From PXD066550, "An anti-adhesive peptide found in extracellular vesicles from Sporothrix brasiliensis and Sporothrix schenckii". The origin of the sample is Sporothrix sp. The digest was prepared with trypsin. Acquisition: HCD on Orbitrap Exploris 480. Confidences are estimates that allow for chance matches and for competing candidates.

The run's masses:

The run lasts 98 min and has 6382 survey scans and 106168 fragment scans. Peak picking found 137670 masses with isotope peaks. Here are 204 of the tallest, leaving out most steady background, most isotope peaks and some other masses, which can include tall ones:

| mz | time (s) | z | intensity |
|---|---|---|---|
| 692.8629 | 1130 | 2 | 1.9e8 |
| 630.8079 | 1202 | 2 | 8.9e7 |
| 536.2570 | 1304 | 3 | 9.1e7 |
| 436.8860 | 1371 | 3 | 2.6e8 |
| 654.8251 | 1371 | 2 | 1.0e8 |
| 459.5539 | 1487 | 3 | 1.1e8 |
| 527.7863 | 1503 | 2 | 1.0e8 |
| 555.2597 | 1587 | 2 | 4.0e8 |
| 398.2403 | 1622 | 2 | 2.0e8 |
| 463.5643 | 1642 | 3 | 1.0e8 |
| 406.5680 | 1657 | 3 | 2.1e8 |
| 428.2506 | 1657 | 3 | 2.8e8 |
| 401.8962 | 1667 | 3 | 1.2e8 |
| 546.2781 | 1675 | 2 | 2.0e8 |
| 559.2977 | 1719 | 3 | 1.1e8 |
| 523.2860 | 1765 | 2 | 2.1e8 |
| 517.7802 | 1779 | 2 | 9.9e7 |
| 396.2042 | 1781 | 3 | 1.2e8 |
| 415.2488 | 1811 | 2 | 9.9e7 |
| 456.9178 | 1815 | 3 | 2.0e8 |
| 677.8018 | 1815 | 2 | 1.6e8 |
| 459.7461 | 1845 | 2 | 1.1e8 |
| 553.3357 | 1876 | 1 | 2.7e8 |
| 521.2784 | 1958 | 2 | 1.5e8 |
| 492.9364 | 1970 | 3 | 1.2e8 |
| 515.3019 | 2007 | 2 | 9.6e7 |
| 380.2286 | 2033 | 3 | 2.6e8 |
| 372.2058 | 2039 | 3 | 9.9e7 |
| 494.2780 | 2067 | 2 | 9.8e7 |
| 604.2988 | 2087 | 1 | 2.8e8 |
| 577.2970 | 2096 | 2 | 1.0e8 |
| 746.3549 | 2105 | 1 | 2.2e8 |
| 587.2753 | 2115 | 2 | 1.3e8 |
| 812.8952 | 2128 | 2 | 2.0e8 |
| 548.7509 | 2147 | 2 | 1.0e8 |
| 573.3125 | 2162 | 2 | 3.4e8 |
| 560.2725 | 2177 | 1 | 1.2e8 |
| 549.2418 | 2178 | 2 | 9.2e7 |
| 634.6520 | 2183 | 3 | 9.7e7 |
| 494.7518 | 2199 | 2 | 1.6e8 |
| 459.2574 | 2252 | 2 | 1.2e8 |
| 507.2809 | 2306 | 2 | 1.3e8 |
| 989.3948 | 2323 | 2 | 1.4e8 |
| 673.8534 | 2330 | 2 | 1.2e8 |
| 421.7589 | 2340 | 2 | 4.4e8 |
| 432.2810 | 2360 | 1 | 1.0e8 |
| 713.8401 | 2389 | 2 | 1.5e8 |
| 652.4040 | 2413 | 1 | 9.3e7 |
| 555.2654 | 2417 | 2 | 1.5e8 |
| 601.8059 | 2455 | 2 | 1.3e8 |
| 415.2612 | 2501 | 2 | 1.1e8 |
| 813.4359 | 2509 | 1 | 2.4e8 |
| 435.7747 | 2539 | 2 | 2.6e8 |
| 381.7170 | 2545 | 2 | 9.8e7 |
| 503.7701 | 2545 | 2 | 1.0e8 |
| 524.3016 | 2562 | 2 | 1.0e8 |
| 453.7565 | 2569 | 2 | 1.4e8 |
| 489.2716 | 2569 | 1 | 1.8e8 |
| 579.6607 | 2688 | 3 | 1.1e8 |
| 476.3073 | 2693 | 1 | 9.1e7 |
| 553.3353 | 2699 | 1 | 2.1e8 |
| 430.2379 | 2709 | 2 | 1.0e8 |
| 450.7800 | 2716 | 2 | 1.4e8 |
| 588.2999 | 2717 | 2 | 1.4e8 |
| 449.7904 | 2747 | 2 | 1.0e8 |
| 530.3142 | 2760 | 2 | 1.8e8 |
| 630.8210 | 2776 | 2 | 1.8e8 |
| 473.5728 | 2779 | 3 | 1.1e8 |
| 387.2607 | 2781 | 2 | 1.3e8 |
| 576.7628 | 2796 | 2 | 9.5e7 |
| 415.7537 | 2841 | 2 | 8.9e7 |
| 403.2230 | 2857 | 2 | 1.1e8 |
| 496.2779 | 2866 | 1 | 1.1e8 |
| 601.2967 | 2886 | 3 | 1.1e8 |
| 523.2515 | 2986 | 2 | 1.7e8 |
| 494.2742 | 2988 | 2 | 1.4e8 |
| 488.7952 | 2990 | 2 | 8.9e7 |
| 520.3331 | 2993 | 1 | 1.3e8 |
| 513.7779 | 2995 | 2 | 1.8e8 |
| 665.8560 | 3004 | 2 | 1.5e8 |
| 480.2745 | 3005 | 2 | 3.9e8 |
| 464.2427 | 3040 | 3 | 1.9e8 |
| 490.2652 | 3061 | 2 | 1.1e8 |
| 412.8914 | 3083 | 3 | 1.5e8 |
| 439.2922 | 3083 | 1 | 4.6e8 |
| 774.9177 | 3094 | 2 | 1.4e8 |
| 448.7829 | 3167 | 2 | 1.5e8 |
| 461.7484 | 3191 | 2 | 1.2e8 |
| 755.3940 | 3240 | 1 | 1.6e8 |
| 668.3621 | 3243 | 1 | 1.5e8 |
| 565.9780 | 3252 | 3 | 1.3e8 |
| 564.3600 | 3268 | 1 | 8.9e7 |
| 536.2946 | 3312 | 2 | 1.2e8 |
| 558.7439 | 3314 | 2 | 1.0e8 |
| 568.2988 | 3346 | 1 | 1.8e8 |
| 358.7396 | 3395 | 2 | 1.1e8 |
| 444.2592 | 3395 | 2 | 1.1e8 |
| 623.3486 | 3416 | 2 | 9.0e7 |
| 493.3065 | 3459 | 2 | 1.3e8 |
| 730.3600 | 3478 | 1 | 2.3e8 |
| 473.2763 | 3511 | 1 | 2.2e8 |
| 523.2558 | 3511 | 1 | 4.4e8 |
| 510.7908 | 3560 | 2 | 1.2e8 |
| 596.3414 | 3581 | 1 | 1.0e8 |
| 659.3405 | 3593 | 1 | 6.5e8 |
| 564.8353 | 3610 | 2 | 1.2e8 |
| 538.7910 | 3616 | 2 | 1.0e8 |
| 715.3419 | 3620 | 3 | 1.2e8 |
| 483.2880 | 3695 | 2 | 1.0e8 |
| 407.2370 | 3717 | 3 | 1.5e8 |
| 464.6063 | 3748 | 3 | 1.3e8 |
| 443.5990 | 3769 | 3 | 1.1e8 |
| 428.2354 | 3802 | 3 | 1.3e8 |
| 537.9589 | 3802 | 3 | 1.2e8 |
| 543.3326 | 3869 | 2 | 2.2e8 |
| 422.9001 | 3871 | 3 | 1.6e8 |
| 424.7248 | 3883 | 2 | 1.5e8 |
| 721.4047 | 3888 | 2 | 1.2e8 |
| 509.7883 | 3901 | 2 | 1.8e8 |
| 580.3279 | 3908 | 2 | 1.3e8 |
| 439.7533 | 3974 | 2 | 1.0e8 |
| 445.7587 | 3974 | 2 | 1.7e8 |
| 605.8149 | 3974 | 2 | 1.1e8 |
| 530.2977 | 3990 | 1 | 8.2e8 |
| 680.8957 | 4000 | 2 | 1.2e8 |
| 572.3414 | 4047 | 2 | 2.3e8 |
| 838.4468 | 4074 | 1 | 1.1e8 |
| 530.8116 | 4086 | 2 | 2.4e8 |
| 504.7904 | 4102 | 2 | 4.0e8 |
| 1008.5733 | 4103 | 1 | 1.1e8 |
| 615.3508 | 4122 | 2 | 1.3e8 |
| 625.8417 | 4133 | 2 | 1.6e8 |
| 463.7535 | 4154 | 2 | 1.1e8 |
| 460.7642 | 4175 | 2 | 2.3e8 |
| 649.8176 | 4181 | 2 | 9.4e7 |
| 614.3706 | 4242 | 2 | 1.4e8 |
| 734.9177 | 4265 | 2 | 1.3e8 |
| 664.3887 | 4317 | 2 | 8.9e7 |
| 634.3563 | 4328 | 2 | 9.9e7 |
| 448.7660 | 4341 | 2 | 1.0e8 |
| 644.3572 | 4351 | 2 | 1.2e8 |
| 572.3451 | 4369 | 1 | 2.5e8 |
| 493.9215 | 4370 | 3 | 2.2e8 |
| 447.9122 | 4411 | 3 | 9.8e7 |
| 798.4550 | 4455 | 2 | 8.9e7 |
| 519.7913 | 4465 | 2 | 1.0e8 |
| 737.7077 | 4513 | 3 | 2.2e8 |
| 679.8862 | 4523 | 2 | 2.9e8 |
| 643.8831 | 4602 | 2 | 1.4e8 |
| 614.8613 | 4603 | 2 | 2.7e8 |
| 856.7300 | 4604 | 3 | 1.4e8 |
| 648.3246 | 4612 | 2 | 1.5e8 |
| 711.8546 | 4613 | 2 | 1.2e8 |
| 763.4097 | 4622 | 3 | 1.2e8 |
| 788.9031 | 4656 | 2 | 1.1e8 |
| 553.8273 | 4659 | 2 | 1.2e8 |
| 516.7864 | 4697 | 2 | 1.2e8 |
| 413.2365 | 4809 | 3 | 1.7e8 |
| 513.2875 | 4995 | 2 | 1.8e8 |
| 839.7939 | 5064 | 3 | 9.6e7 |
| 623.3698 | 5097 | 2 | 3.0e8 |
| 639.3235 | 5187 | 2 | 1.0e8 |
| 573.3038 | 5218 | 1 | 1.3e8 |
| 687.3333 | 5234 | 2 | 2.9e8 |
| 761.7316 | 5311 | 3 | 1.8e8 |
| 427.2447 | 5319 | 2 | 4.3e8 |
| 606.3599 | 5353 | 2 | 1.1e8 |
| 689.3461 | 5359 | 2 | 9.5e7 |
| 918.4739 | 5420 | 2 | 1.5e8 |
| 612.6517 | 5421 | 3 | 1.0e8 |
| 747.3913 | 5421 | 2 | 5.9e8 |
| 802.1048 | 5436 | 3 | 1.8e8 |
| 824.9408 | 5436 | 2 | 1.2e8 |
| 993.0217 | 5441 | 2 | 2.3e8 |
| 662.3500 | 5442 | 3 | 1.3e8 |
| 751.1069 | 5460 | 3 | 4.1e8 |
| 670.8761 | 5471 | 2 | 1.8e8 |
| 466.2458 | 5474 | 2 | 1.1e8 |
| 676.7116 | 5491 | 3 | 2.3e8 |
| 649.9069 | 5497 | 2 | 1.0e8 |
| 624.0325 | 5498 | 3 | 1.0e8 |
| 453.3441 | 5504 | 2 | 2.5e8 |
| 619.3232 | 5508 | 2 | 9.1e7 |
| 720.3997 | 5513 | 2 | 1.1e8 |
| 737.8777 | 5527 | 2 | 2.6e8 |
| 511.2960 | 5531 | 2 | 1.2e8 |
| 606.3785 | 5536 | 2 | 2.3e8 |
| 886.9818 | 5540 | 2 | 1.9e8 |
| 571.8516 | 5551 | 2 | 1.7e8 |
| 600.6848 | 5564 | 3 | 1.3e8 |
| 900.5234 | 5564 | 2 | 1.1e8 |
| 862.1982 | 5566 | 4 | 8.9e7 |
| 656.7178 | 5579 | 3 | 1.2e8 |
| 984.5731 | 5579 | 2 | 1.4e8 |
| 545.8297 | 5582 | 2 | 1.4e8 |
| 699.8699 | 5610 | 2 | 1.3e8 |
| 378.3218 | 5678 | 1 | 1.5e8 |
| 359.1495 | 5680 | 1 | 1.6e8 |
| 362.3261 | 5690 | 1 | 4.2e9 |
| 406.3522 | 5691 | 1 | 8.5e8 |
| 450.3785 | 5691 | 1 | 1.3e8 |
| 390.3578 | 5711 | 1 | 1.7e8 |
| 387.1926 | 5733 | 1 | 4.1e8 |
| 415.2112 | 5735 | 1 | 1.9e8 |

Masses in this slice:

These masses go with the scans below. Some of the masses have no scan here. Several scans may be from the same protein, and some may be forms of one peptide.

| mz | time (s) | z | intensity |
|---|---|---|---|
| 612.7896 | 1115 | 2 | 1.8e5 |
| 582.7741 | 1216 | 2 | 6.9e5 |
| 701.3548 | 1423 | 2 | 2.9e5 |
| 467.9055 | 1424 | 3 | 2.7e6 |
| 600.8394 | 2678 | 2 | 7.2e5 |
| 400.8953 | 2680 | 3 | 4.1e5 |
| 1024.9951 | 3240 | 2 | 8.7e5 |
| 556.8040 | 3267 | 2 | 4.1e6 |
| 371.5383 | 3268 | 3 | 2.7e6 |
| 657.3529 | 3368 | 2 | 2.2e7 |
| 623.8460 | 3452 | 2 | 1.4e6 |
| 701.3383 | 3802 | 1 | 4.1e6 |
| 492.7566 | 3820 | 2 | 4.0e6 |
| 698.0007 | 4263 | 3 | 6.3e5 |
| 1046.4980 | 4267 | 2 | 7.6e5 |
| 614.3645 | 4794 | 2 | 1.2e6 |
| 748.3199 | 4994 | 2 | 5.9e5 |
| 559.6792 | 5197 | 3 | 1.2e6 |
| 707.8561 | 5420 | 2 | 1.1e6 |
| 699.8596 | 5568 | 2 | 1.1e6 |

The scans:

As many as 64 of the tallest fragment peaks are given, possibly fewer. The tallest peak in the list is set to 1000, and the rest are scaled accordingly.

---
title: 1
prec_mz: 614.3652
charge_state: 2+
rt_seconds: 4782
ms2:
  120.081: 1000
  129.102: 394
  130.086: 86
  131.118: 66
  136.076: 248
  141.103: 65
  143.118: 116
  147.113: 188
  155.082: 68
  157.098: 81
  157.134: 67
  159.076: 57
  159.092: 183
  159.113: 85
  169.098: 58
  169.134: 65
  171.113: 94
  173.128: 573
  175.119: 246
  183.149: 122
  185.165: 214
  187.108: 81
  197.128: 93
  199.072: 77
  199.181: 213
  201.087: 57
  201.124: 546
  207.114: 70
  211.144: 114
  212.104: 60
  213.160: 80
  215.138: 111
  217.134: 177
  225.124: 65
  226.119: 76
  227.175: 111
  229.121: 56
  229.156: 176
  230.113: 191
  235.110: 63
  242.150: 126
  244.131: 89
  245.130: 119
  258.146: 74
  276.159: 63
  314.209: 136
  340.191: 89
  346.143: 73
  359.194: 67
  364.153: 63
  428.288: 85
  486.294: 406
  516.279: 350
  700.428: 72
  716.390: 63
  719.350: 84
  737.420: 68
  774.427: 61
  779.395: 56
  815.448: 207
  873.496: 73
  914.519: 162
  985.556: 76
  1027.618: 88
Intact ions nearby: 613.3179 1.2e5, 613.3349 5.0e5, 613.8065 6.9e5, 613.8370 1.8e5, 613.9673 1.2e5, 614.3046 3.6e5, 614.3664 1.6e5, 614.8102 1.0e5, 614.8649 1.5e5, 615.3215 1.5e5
Possible peptides:
#1 SLLVDTLPLEK 0.50
#2 SLLVDTLPIEK 0.50
I/L variants: identical fragment masses.
Source protein: Solute carrier family 45, member 1/2/4 (SEUCBS140593_005185, A0ABP0BUN8, Sporothrix eucalyptigena)
Peak labels (best match): 147.11: y1, 276.16: y2, 486.29: y4, 700.43: y6, 815.45: y7, 914.52: y8, 1027.62: y9, 201.12: b2, 314.21: b3, 129.10: y1-H2O, 130.09: y1-NH3, 258.15: y2-H2O, 173.13: a2, 340.19: int PLE

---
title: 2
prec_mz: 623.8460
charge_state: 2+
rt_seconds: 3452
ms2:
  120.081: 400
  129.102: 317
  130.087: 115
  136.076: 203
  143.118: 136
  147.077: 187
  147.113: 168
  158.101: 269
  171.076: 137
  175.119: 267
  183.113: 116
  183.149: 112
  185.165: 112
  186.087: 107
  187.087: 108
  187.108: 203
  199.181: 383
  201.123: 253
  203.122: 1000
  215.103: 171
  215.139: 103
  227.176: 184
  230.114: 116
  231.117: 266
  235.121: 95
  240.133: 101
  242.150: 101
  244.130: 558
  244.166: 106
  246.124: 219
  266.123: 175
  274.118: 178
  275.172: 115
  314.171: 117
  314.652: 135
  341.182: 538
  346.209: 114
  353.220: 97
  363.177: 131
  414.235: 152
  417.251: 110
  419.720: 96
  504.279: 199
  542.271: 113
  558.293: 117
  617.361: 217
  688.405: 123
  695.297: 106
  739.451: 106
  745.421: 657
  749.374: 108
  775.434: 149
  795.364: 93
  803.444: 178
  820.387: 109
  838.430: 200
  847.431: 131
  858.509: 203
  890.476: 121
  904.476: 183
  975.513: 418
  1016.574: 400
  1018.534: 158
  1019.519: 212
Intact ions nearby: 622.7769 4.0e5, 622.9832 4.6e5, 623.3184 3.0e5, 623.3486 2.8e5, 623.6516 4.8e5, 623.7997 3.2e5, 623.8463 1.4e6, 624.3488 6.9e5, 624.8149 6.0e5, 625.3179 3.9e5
Possible peptides:
#1 MVGTLGALSAAGAK 0.99
Source protein: Cytochrome b-c1 complex subunit Rieske, mitochondrial (RIP1, A0ABP0C7E9, Sporothrix eucalyptigena)
Peak labels: 147.11: y1, 275.17: y3, 346.21: y4, 417.25: y5, 504.28: y6, 617.36: y7, 688.41: y8, 745.42: y9, 858.51: y10, 1016.57: y12, 231.12: b2, 129.10: y1-H2O, 130.09: y1-NH3, 201.12: y2-NH3, 203.12: a2, 230.11: int SAA, 242.15: int LGA

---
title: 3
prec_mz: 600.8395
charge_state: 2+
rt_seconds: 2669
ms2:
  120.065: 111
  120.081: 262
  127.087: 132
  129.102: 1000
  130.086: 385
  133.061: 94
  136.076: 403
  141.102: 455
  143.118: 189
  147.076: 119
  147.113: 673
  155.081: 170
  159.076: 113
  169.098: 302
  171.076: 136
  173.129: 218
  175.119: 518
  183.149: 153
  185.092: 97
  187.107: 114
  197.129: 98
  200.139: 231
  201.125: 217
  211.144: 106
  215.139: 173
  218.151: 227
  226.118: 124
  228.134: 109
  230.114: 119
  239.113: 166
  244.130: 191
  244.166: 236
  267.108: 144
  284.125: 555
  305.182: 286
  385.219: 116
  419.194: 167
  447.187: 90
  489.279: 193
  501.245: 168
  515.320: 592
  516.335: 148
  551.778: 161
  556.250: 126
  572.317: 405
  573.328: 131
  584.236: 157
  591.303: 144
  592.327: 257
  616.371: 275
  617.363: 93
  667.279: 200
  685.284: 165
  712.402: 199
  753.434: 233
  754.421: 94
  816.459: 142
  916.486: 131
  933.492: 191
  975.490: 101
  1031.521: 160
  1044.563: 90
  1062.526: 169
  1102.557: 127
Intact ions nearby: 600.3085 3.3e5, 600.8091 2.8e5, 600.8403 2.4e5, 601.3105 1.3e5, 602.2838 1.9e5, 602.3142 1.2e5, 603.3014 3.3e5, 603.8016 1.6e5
Possible peptides:
#1 RLDIVDSVQR 0.90
Source protein: SWI/SNF and RSC complex subunit Ssr3 (ssr3, A0ABP0AWN2, Sporothrix eucalyptigena)
Peak labels: 175.12: y1, 489.28: y4, 816.46: y7, 1044.56: y9, 385.22: b3, 712.40: b6, 592.33: p-NH3++

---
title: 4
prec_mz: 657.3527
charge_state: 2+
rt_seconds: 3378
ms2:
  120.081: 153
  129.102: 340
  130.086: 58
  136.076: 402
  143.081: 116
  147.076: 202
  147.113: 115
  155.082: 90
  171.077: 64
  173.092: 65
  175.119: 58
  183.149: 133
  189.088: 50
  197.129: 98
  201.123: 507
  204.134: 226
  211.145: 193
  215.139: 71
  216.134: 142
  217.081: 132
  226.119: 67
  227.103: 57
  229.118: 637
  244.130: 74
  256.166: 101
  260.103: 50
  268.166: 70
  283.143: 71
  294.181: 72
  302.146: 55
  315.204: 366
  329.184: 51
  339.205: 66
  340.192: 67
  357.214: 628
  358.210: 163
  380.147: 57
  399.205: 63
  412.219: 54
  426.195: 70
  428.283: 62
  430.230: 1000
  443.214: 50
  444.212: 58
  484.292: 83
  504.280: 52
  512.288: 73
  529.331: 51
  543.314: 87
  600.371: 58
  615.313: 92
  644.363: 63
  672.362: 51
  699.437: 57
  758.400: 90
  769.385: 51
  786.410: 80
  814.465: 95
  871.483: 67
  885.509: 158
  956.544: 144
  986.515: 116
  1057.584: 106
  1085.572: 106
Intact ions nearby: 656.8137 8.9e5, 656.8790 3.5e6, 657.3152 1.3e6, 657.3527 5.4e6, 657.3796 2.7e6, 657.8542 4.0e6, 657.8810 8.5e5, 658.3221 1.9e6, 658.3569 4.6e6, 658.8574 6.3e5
Possible peptides:
#1 VEVDLNTIPEGK 0.99
Source protein: Cytochrome b-c1 complex subunit Rieske, mitochondrial (RIP1, A0ABP0C7E9, Sporothrix eucalyptigena)
Peak labels: 147.11: y1, 204.13: y2, 430.23: y4, 543.31: y5, 644.36: y6, 758.40: y7, 871.48: y8, 986.52: y9, 229.12: b2, 443.21: b4, 129.10: y1-H2O, 130.09: y1-NH3, 412.22: y4-H2O, 201.12: a2, 329.18: int LNT, 444.21: int DLNT

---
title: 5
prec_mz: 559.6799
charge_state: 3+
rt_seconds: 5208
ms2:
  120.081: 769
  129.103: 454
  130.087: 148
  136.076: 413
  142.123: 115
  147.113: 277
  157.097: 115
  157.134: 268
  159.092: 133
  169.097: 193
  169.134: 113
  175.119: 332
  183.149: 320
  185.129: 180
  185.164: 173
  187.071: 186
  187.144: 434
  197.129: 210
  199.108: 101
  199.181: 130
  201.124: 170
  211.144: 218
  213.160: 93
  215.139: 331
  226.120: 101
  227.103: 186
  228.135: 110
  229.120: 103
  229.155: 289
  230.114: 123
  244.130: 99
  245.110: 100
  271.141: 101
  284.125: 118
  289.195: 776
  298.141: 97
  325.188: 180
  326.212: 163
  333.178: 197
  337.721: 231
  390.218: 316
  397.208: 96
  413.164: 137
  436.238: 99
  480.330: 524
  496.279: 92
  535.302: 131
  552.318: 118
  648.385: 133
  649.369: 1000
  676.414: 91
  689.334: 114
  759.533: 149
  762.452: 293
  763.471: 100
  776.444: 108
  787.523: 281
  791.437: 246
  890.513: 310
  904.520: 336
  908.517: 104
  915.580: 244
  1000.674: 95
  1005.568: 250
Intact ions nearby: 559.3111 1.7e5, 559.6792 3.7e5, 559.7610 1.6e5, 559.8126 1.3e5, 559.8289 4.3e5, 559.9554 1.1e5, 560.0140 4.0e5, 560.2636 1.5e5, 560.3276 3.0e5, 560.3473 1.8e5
Possible peptides:
#1 IRPLPPIQLPYTIR 0.99
Source protein: SWI/SNF and RSC complex subunit Ssr3 (ssr3, A0ABP0AWN2, Sporothrix eucalyptigena)
Peak labels: 175.12: y1, 552.32: y4, 649.37: y5, 325.19: y5++, 762.45: y6, 890.51: y7, 480.33: b4, 289.20: b5++, 337.72: b6++, 787.52: b7, 915.58: b8, 136.08: immonium Y

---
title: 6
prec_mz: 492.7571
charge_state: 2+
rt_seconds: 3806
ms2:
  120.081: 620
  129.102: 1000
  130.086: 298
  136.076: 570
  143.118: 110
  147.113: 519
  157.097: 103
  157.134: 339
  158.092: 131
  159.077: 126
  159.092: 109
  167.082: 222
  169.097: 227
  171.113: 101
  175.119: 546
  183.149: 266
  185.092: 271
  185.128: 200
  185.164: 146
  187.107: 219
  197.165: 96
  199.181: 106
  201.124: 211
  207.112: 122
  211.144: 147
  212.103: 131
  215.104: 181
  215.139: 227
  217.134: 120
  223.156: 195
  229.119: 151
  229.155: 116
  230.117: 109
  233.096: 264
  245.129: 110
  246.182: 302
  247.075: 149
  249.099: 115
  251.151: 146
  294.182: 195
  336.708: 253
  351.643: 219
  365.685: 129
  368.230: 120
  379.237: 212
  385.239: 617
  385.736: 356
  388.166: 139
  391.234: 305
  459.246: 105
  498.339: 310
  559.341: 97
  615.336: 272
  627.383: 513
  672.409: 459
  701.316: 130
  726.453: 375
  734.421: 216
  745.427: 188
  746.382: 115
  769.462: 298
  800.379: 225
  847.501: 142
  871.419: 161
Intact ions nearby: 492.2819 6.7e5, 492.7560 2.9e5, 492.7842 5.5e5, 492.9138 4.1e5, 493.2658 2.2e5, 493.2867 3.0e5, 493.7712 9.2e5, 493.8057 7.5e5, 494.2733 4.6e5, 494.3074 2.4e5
Possible peptides:
#1 LAVDEYFK 0.98
Source protein: Sterol 24-C-methyltransferase (ERG6, A0ABP0DEZ3, Sporothrix epigloea)
Peak labels: 147.11: y1, 294.18: y2, 701.32: y5, 800.38: y6, 871.42: y7, 185.13: b2, 129.10: y1-H2O, 130.09: y1-NH3, 157.13: a2, 120.08: immonium F, 136.08: immonium Y

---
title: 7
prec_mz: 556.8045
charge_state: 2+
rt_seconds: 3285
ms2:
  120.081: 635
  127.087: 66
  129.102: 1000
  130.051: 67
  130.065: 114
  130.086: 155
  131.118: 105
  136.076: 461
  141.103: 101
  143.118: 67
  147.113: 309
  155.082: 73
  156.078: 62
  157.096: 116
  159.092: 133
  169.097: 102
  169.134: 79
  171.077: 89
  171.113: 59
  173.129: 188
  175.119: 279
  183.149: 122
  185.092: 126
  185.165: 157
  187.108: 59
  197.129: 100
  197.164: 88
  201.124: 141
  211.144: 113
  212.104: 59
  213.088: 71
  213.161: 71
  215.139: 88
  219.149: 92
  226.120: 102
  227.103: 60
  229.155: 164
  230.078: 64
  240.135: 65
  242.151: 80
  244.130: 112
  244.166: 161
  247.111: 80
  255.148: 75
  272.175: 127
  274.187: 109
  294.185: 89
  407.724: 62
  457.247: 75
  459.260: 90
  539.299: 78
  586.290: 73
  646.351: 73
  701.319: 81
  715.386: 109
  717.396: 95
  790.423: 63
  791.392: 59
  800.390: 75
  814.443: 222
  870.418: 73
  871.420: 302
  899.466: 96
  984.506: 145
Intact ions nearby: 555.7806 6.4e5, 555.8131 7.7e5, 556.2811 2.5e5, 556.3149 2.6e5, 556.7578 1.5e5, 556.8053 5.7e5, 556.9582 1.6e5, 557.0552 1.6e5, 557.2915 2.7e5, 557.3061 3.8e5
Against scan 6, the neutral mass is about 128.09 Da heavier. The peaks in common include that scan's y1, y2, y5, y6 and y7.
Possible peptides:
#1 KLAVDEYFK 0.99
Source protein: Sterol 24-C-methyltransferase (ERG6, A0ABP0DEZ3, Sporothrix epigloea)
Peak labels: 147.11: y1, 294.19: y2, 457.25: y3, 586.29: y4, 701.32: y5, 800.39: y6, 871.42: y7, 984.51: y8, 129.10: y1-H2O, 130.09: y1-NH3, 120.08: immonium F, 136.08: immonium Y

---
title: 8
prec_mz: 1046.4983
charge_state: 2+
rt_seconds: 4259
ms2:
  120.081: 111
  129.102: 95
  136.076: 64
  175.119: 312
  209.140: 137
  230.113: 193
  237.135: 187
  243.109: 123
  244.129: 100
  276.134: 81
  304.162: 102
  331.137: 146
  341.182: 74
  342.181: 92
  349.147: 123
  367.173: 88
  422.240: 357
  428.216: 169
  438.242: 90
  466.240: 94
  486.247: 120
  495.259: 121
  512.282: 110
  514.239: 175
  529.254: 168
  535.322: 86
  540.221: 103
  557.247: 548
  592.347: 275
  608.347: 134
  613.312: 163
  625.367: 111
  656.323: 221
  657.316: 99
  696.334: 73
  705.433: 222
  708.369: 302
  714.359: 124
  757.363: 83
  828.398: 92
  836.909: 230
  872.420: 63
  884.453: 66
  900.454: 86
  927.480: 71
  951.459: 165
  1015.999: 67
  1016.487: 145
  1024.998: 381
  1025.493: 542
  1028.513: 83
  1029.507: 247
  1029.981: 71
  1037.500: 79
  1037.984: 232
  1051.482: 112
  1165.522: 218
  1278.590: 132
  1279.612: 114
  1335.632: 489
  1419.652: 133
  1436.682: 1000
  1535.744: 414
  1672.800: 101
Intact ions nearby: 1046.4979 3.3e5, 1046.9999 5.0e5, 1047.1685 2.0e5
Possible peptides:
#1 (carb)-FTGAHVTGLNNNDYQIER 0.85
#2 anything else 0.15
Source protein: Sterol 24-C-methyltransferase (ERG6, A0ABP0DEZ3, Sporothrix epigloea)
Peak labels: 175.12: y1, 304.16: y2, 708.37: y5, 1051.48: y8, 1165.52: y9, 1335.63: y11, 1436.68: y12, 1535.74: y13, 1672.80: y14, 836.91: y14++, 872.42: y15++, 951.46: y17++, 349.15: b3, 557.25: b5, 656.32: b6, 757.36: b7, 927.48: b9, 1419.65: y12-NH3, 828.40: y14-NH3++, 331.14: b3-H2O, 529.25: a5, 1037.50: p-H2O++, 1037.98: p-NH3++, 209.14: int HV-CO, 230.11: int TGA, 237.14: int HV, 342.18: int LNN, 367.17: int TGAH, 120.08: immonium F, 136.08: immonium Y

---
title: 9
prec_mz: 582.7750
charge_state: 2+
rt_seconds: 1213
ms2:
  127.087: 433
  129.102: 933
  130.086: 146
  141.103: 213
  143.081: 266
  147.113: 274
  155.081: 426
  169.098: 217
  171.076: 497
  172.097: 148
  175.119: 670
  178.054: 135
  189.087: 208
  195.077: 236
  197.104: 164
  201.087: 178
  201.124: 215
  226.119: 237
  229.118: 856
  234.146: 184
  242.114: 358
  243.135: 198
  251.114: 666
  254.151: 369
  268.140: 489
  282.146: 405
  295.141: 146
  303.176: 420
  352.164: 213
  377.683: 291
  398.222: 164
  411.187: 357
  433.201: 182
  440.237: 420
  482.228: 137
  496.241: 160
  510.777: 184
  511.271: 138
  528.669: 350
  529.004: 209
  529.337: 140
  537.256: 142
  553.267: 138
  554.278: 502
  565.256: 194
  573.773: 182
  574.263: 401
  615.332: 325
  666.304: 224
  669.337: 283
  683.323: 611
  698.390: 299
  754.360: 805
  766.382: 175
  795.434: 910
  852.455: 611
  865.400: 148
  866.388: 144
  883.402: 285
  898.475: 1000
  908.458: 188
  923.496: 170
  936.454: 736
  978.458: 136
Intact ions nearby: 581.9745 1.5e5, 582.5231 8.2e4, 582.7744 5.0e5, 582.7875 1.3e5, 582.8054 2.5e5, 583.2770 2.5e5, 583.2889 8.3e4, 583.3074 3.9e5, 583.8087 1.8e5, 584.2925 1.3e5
Possible peptides:
#1 (pyro)-QGLEAENHQR 0.99
Source protein: Sterol 24-C-methyltransferase (ERG6, A0ABP0DEZ3, Sporothrix epigloea)
Peak labels: 175.12: y1, 303.18: y2, 440.24: y3, 554.28: y4, 683.32: y5, 754.36: y6, 377.68: y6++, 883.40: y7, 282.15: b3, 411.19: b4, 482.23: b5, 537.26: y4-NH3, 865.40: y7-H2O, 433.20: y7-H2O++, 254.15: a3, 573.77: p-H2O++, 574.26: p-NH3++

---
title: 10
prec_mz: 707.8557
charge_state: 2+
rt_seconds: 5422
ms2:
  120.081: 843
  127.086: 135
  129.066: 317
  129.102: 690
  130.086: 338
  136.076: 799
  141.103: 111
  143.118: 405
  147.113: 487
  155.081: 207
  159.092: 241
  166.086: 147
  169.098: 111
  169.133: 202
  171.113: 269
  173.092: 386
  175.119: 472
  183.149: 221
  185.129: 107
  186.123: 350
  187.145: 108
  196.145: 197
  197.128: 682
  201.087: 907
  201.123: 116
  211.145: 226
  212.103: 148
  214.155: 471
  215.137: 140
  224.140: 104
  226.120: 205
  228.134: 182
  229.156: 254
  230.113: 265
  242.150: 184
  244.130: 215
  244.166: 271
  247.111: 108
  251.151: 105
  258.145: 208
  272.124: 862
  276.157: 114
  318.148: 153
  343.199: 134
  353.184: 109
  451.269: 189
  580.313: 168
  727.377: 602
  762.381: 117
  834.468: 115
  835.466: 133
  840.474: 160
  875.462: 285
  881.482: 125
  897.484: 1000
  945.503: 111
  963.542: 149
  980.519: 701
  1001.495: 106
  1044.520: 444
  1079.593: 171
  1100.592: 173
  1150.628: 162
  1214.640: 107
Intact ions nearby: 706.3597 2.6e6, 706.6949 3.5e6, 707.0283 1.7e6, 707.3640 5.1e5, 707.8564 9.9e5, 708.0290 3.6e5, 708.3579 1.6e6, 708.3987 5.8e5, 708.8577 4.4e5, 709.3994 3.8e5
Possible peptides:
#1 AEAVM(ox)GLFEYIR 0.99
Source protein: SWI/SNF and RSC complex subunit Ssr3 (ssr3, A0ABP0AWN2, Sporothrix eucalyptigena)
Peak labels: 175.12: y1, 451.27: y3, 580.31: y4, 727.38: y5, 897.48: y7, 1044.52: y8, 201.09: b2, 272.12: b3, 980.52: y8-CH4SO, 1079.59: y9-CH4SO, 1150.63: y10-CH4SO, 353.18: b4-H2O, 173.09: a2, 244.13: a3, 318.15: int AVM(ox), 120.08: immonium F, 136.08: immonium Y

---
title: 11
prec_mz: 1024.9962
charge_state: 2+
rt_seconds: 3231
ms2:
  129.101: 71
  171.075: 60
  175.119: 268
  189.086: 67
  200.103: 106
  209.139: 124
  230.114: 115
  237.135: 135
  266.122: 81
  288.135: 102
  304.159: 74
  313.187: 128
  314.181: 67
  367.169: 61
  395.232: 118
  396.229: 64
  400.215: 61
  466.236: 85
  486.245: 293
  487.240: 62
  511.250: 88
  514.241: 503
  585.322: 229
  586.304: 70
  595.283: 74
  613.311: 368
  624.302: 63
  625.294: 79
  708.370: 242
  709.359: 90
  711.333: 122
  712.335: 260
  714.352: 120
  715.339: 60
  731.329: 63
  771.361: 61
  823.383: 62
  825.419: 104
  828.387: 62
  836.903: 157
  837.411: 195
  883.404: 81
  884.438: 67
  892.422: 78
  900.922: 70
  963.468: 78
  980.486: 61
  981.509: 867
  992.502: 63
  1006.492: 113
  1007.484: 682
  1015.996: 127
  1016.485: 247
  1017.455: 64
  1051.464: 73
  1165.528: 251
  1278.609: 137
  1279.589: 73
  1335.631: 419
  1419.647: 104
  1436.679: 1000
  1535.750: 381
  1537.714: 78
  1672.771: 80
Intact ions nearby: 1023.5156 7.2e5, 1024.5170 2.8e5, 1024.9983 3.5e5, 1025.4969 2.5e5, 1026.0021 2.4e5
Compared with scan 8, this peptide measures about 43.00 Da lighter. Recurring here: scan 8's y5, y8, y9, y11, y12, y13, y14 and y14++. Shifted by that mass: scan 8's b5 to 514.24, b6 to 613.31, b7 to 714.35.
Possible peptides:
#1 FTGAHVTGLNNNDYQIER 0.99
Source protein: Sterol 24-C-methyltransferase (ERG6, A0ABP0DEZ3, Sporothrix epigloea)
Peak labels: 175.12: y1, 304.16: y2, 708.37: y5, 823.38: y6, 1051.46: y8, 1165.53: y9, 1278.61: y10, 1335.63: y11, 1436.68: y12, 1535.75: y13, 1672.77: y14, 836.90: y14++, 900.92: y16++, 514.24: b5, 613.31: b6, 714.35: b7, 400.22: y3-NH3, 1419.65: y12-NH3, 828.39: y14-NH3++, 892.42: y16-NH3++, 288.14: b3-H2O, 980.49: b10-H2O, 486.25: a5, 1016.00: p-H2O++, 1016.49: p-NH3++, 209.14: int HV-CO, 230.11: int TGA, 237.14: int HV, 266.12: int GAH, 837.41: y14++ isotope

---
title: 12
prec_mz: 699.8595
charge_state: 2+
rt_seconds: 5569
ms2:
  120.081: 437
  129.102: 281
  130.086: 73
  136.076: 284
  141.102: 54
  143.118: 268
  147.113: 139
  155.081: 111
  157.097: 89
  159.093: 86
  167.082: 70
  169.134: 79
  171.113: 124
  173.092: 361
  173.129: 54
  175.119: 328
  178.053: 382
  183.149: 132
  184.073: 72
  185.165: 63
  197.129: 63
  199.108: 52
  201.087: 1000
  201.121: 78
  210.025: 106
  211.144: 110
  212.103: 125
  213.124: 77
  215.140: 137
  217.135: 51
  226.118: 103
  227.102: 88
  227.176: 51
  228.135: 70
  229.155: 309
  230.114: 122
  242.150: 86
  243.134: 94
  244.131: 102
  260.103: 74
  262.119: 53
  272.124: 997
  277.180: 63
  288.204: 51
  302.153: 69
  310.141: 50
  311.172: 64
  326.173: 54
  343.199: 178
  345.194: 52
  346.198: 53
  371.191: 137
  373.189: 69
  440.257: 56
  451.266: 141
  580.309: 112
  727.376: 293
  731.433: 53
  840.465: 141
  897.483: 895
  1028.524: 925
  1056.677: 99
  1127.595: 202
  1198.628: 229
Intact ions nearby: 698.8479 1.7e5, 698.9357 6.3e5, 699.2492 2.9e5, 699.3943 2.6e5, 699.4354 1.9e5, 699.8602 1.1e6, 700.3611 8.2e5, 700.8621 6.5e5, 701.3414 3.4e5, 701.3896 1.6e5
Compared with scan 10, the neutral mass is about 15.99 Da lighter. The peaks in common include that scan's b2, b3, y1, y3, y4, y5 and y7. Moved by the same mass: that scan's y8 to 1028.52.
Possible peptides:
#1 AEAVMGLFEYIR 0.99
Source protein: SWI/SNF and RSC complex subunit Ssr3 (ssr3, A0ABP0AWN2, Sporothrix eucalyptigena)
Peak labels: 175.12: y1, 288.20: y2, 451.27: y3, 580.31: y4, 727.38: y5, 840.47: y6, 897.48: y7, 1028.52: y8, 1127.60: y9, 1198.63: y10, 201.09: b2, 272.12: b3, 371.19: b4, 173.09: a2, 244.13: a3, 343.20: a4, 143.12: int AV-CO, 171.11: int AV, 302.15: int AVM, 120.08: immonium F, 136.08: immonium Y

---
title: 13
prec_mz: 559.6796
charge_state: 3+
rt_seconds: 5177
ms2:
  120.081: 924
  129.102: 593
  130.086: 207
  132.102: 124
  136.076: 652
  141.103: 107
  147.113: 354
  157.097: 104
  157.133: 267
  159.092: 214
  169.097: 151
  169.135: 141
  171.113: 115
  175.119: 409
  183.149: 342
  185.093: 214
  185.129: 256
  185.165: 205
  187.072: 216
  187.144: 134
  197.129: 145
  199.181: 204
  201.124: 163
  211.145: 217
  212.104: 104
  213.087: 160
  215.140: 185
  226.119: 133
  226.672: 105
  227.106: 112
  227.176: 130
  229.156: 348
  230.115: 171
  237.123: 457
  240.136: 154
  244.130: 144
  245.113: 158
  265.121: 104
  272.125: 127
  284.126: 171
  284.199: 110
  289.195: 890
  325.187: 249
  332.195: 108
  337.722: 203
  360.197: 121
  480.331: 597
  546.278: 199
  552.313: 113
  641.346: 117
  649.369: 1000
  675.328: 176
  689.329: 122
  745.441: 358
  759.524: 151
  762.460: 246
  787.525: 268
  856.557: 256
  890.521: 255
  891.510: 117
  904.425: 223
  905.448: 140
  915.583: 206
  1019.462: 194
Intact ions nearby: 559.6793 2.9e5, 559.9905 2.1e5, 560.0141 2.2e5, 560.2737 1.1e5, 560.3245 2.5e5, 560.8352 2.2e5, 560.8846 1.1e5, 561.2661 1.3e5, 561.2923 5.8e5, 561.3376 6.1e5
Same precursor as scan 5. Shared peaks include that scan's b7, b8, y1, y4, y5, y5++, y6 and y7.
Possible peptides:
#1 IRPLPPIQLPYTIR 0.99
Source protein: SWI/SNF and RSC complex subunit Ssr3 (ssr3, A0ABP0AWN2, Sporothrix eucalyptigena)
Peak labels: 175.12: y1, 552.31: y4, 649.37: y5, 325.19: y5++, 762.46: y6, 890.52: y7, 480.33: b4, 289.20: b5++, 337.72: b6++, 787.53: b7, 915.58: b8, 759.52: a7, 136.08: immonium Y

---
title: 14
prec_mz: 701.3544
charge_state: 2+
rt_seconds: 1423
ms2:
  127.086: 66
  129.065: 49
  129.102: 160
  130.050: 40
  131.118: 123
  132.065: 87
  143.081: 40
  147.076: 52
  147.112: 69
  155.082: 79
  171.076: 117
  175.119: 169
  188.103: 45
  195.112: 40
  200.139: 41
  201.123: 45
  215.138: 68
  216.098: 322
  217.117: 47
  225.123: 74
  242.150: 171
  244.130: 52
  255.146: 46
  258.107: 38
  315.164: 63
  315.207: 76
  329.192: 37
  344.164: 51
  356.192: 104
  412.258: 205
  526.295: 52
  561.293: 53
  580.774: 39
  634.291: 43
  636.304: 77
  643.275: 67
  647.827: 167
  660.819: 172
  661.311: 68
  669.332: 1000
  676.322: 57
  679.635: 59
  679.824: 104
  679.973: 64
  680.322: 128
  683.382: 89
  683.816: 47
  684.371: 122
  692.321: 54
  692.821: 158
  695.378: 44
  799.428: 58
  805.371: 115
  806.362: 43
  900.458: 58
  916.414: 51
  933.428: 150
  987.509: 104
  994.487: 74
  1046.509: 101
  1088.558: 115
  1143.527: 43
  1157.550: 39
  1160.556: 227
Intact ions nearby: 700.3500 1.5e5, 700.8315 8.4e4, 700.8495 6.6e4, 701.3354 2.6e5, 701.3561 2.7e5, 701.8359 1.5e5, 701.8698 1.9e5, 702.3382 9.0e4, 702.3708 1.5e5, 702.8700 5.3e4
Possible peptides:
#1 LQNLQEDEEKR 0.99
Source protein: SWI/SNF and RSC complex subunit Ssr3 (ssr3, A0ABP0AWN2, Sporothrix eucalyptigena)
Peak labels: 175.12: y1, 561.29: y4, 676.32: y5, 805.37: y6, 933.43: y7, 1046.51: y8, 1160.56: y9, 580.77: y9++, 242.15: b2, 356.19: b3, 916.41: y7-NH3, 1143.53: y9-NH3, 636.30: y10-NH3++, 225.12: b2-NH3

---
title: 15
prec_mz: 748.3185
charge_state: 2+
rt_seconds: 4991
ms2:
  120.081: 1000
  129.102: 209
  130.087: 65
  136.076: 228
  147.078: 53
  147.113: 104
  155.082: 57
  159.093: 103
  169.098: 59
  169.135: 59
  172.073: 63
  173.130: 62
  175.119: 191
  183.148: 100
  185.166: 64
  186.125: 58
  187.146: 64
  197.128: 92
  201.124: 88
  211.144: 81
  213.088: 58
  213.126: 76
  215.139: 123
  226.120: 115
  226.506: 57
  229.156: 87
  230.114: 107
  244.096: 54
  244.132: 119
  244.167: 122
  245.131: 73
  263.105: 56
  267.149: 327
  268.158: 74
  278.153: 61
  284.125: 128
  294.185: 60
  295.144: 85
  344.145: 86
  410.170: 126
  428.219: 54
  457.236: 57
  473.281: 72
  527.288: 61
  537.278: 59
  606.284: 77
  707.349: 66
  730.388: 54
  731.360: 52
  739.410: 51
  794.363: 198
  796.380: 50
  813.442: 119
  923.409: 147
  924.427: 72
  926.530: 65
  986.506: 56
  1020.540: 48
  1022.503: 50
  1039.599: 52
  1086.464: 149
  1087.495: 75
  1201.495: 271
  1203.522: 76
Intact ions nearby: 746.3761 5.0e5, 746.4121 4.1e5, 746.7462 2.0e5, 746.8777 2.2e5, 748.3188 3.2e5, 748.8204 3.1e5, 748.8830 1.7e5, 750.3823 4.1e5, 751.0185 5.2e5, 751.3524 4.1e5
Possible peptides:
#1 FFDYESTWMNR 0.90
Source protein: General negative regulator of transcription subunit (NOT5, A0ABP0C240, Sporothrix eucalyptigena)
Peak labels: 175.12: y1, 606.28: y4, 794.36: y6, 923.41: y7, 1086.46: y8, 1201.50: y9, 295.14: b2, 410.17: b3, 267.15: a2, 263.11: int FD, 120.08: immonium F, 136.08: immonium Y, 159.09: immonium W

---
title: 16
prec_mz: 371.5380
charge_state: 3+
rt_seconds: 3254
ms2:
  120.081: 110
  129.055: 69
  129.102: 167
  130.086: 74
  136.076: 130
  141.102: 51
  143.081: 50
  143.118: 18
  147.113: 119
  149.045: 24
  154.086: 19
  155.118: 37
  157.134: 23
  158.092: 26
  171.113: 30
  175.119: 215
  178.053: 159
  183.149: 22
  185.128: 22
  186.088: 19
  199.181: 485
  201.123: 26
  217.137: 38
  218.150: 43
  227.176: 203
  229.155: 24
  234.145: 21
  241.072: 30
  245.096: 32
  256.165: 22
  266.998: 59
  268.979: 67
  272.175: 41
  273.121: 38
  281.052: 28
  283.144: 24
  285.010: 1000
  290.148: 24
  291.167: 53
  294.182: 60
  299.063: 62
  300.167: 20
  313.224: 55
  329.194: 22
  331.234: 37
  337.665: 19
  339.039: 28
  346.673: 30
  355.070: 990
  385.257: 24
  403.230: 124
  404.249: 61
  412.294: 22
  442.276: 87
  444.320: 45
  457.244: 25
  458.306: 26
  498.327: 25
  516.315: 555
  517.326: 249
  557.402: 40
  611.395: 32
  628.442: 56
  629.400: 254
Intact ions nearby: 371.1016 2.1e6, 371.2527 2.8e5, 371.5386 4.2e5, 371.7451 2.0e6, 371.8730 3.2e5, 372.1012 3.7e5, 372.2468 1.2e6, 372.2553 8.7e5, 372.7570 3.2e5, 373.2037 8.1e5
Same neutral mass as scan 7, in a different charge state. Shared peaks include that scan's y1, y2 and y3.
Possible peptides:
#1 KLAVDEYFK 0.90
Source protein: Sterol 24-C-methyltransferase (ERG6, A0ABP0DEZ3, Sporothrix epigloea)
Peak labels: 147.11: y1, 294.18: y2, 457.24: y3, 313.22: b3, 412.29: b4, 129.10: y1-H2O, 130.09: y1-NH3, 120.08: immonium F, 136.08: immonium Y

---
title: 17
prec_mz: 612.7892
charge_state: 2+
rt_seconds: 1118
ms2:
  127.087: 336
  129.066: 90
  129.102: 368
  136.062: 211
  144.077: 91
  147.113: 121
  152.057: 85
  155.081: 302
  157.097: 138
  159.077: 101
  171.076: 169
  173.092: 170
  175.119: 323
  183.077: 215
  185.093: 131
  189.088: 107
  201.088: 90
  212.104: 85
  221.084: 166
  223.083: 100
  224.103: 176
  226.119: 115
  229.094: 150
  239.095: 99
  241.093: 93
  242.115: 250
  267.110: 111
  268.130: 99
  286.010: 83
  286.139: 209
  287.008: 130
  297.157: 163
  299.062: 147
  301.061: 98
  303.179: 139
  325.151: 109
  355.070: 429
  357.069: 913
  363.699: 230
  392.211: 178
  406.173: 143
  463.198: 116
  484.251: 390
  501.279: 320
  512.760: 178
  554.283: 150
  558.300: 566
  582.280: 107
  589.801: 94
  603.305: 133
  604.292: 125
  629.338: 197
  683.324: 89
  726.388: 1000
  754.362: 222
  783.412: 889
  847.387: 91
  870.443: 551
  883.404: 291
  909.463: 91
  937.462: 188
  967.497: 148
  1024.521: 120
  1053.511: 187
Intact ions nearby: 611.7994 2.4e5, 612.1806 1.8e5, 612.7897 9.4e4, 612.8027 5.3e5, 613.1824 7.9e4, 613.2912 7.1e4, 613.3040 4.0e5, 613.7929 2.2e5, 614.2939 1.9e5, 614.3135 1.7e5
Possible peptides:
#1 (carb)-QGLEAENHQR 0.35
#2 anything else 0.65
Source protein: Sterol 24-C-methyltransferase (ERG6, A0ABP0DEZ3, Sporothrix epigloea), if the peptide is right
Peak labels: 175.12: y1, 303.18: y2, 554.28: y4, 683.32: y5, 754.36: y6, 883.40: y7, 1053.51: y9, 229.09: b2, 325.15: b3-NH3, 144.08: a1

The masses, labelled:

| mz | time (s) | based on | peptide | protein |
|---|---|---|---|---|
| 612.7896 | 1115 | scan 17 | (carb)-QGLEAENHQR (only a guess) | ERG6, if the peptide is right |
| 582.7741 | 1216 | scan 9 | (pyro)-QGLEAENHQR | ERG6 |
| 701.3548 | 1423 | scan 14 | LQNLQEDEEKR | ssr3 |
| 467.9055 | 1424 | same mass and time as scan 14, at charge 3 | LQNLQEDEEKR | ssr3 |
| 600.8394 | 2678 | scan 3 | RLDIVDSVQR | ssr3 |
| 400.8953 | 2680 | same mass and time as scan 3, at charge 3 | RLDIVDSVQR | ssr3 |
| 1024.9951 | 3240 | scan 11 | FTGAHVTGLNNNDYQIER | ERG6 |
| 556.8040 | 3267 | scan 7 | KLAVDEYFK | ERG6 |
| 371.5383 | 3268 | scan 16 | KLAVDEYFK | ERG6 |
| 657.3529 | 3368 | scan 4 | VEVDLNTIPEGK | RIP1 |
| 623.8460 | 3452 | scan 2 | MVGTLGALSAAGAK | RIP1 |
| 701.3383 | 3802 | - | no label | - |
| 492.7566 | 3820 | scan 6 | LAVDEYFK | ERG6 |
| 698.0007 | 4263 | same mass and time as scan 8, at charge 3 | (carb)-FTGAHVTGLNNNDYQIER | ERG6 |
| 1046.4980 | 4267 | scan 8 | (carb)-FTGAHVTGLNNNDYQIER | ERG6 |
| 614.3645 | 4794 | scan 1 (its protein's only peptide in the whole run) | SLLVDTLPLEK (I or L uncertain) | Solute carrier family 45, member 1/2/4 (A0ABP0BUN8) (rests on one peptide) |
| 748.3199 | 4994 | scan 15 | FFDYESTWMNR | NOT5 |
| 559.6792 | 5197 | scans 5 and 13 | IRPLPPIQLPYTIR | ssr3 |
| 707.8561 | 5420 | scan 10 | AEAVM(ox)GLFEYIR | ssr3 |
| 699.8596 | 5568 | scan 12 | AEAVMGLFEYIR | ssr3 |

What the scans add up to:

- Scans 2 and 4: 2 peptides of Cytochrome b-c1 complex subunit Rieske, mitochondrial (RIP1, A0ABP0C7E9, Sporothrix eucalyptigena). These scans cover residues 90-103 and 125-136 of its 247 residues.
- Scans 3, 5, 10, 12, 13 and 14: 4 peptides of SWI/SNF and RSC complex subunit Ssr3 (ssr3, A0ABP0AWN2, Sporothrix eucalyptigena). These scans cover residues 154-163, 361-383 and 413-426 of its 570 residues.
- Scans 6, 7, 8, 9, 11 and 16: 4 peptides of Sterol 24-C-methyltransferase (ERG6, A0ABP0DEZ3, Sporothrix epigloea). These scans cover residues 6-15, 46-54 and 150-167 of its 380 residues. Scan 17 may belong here too.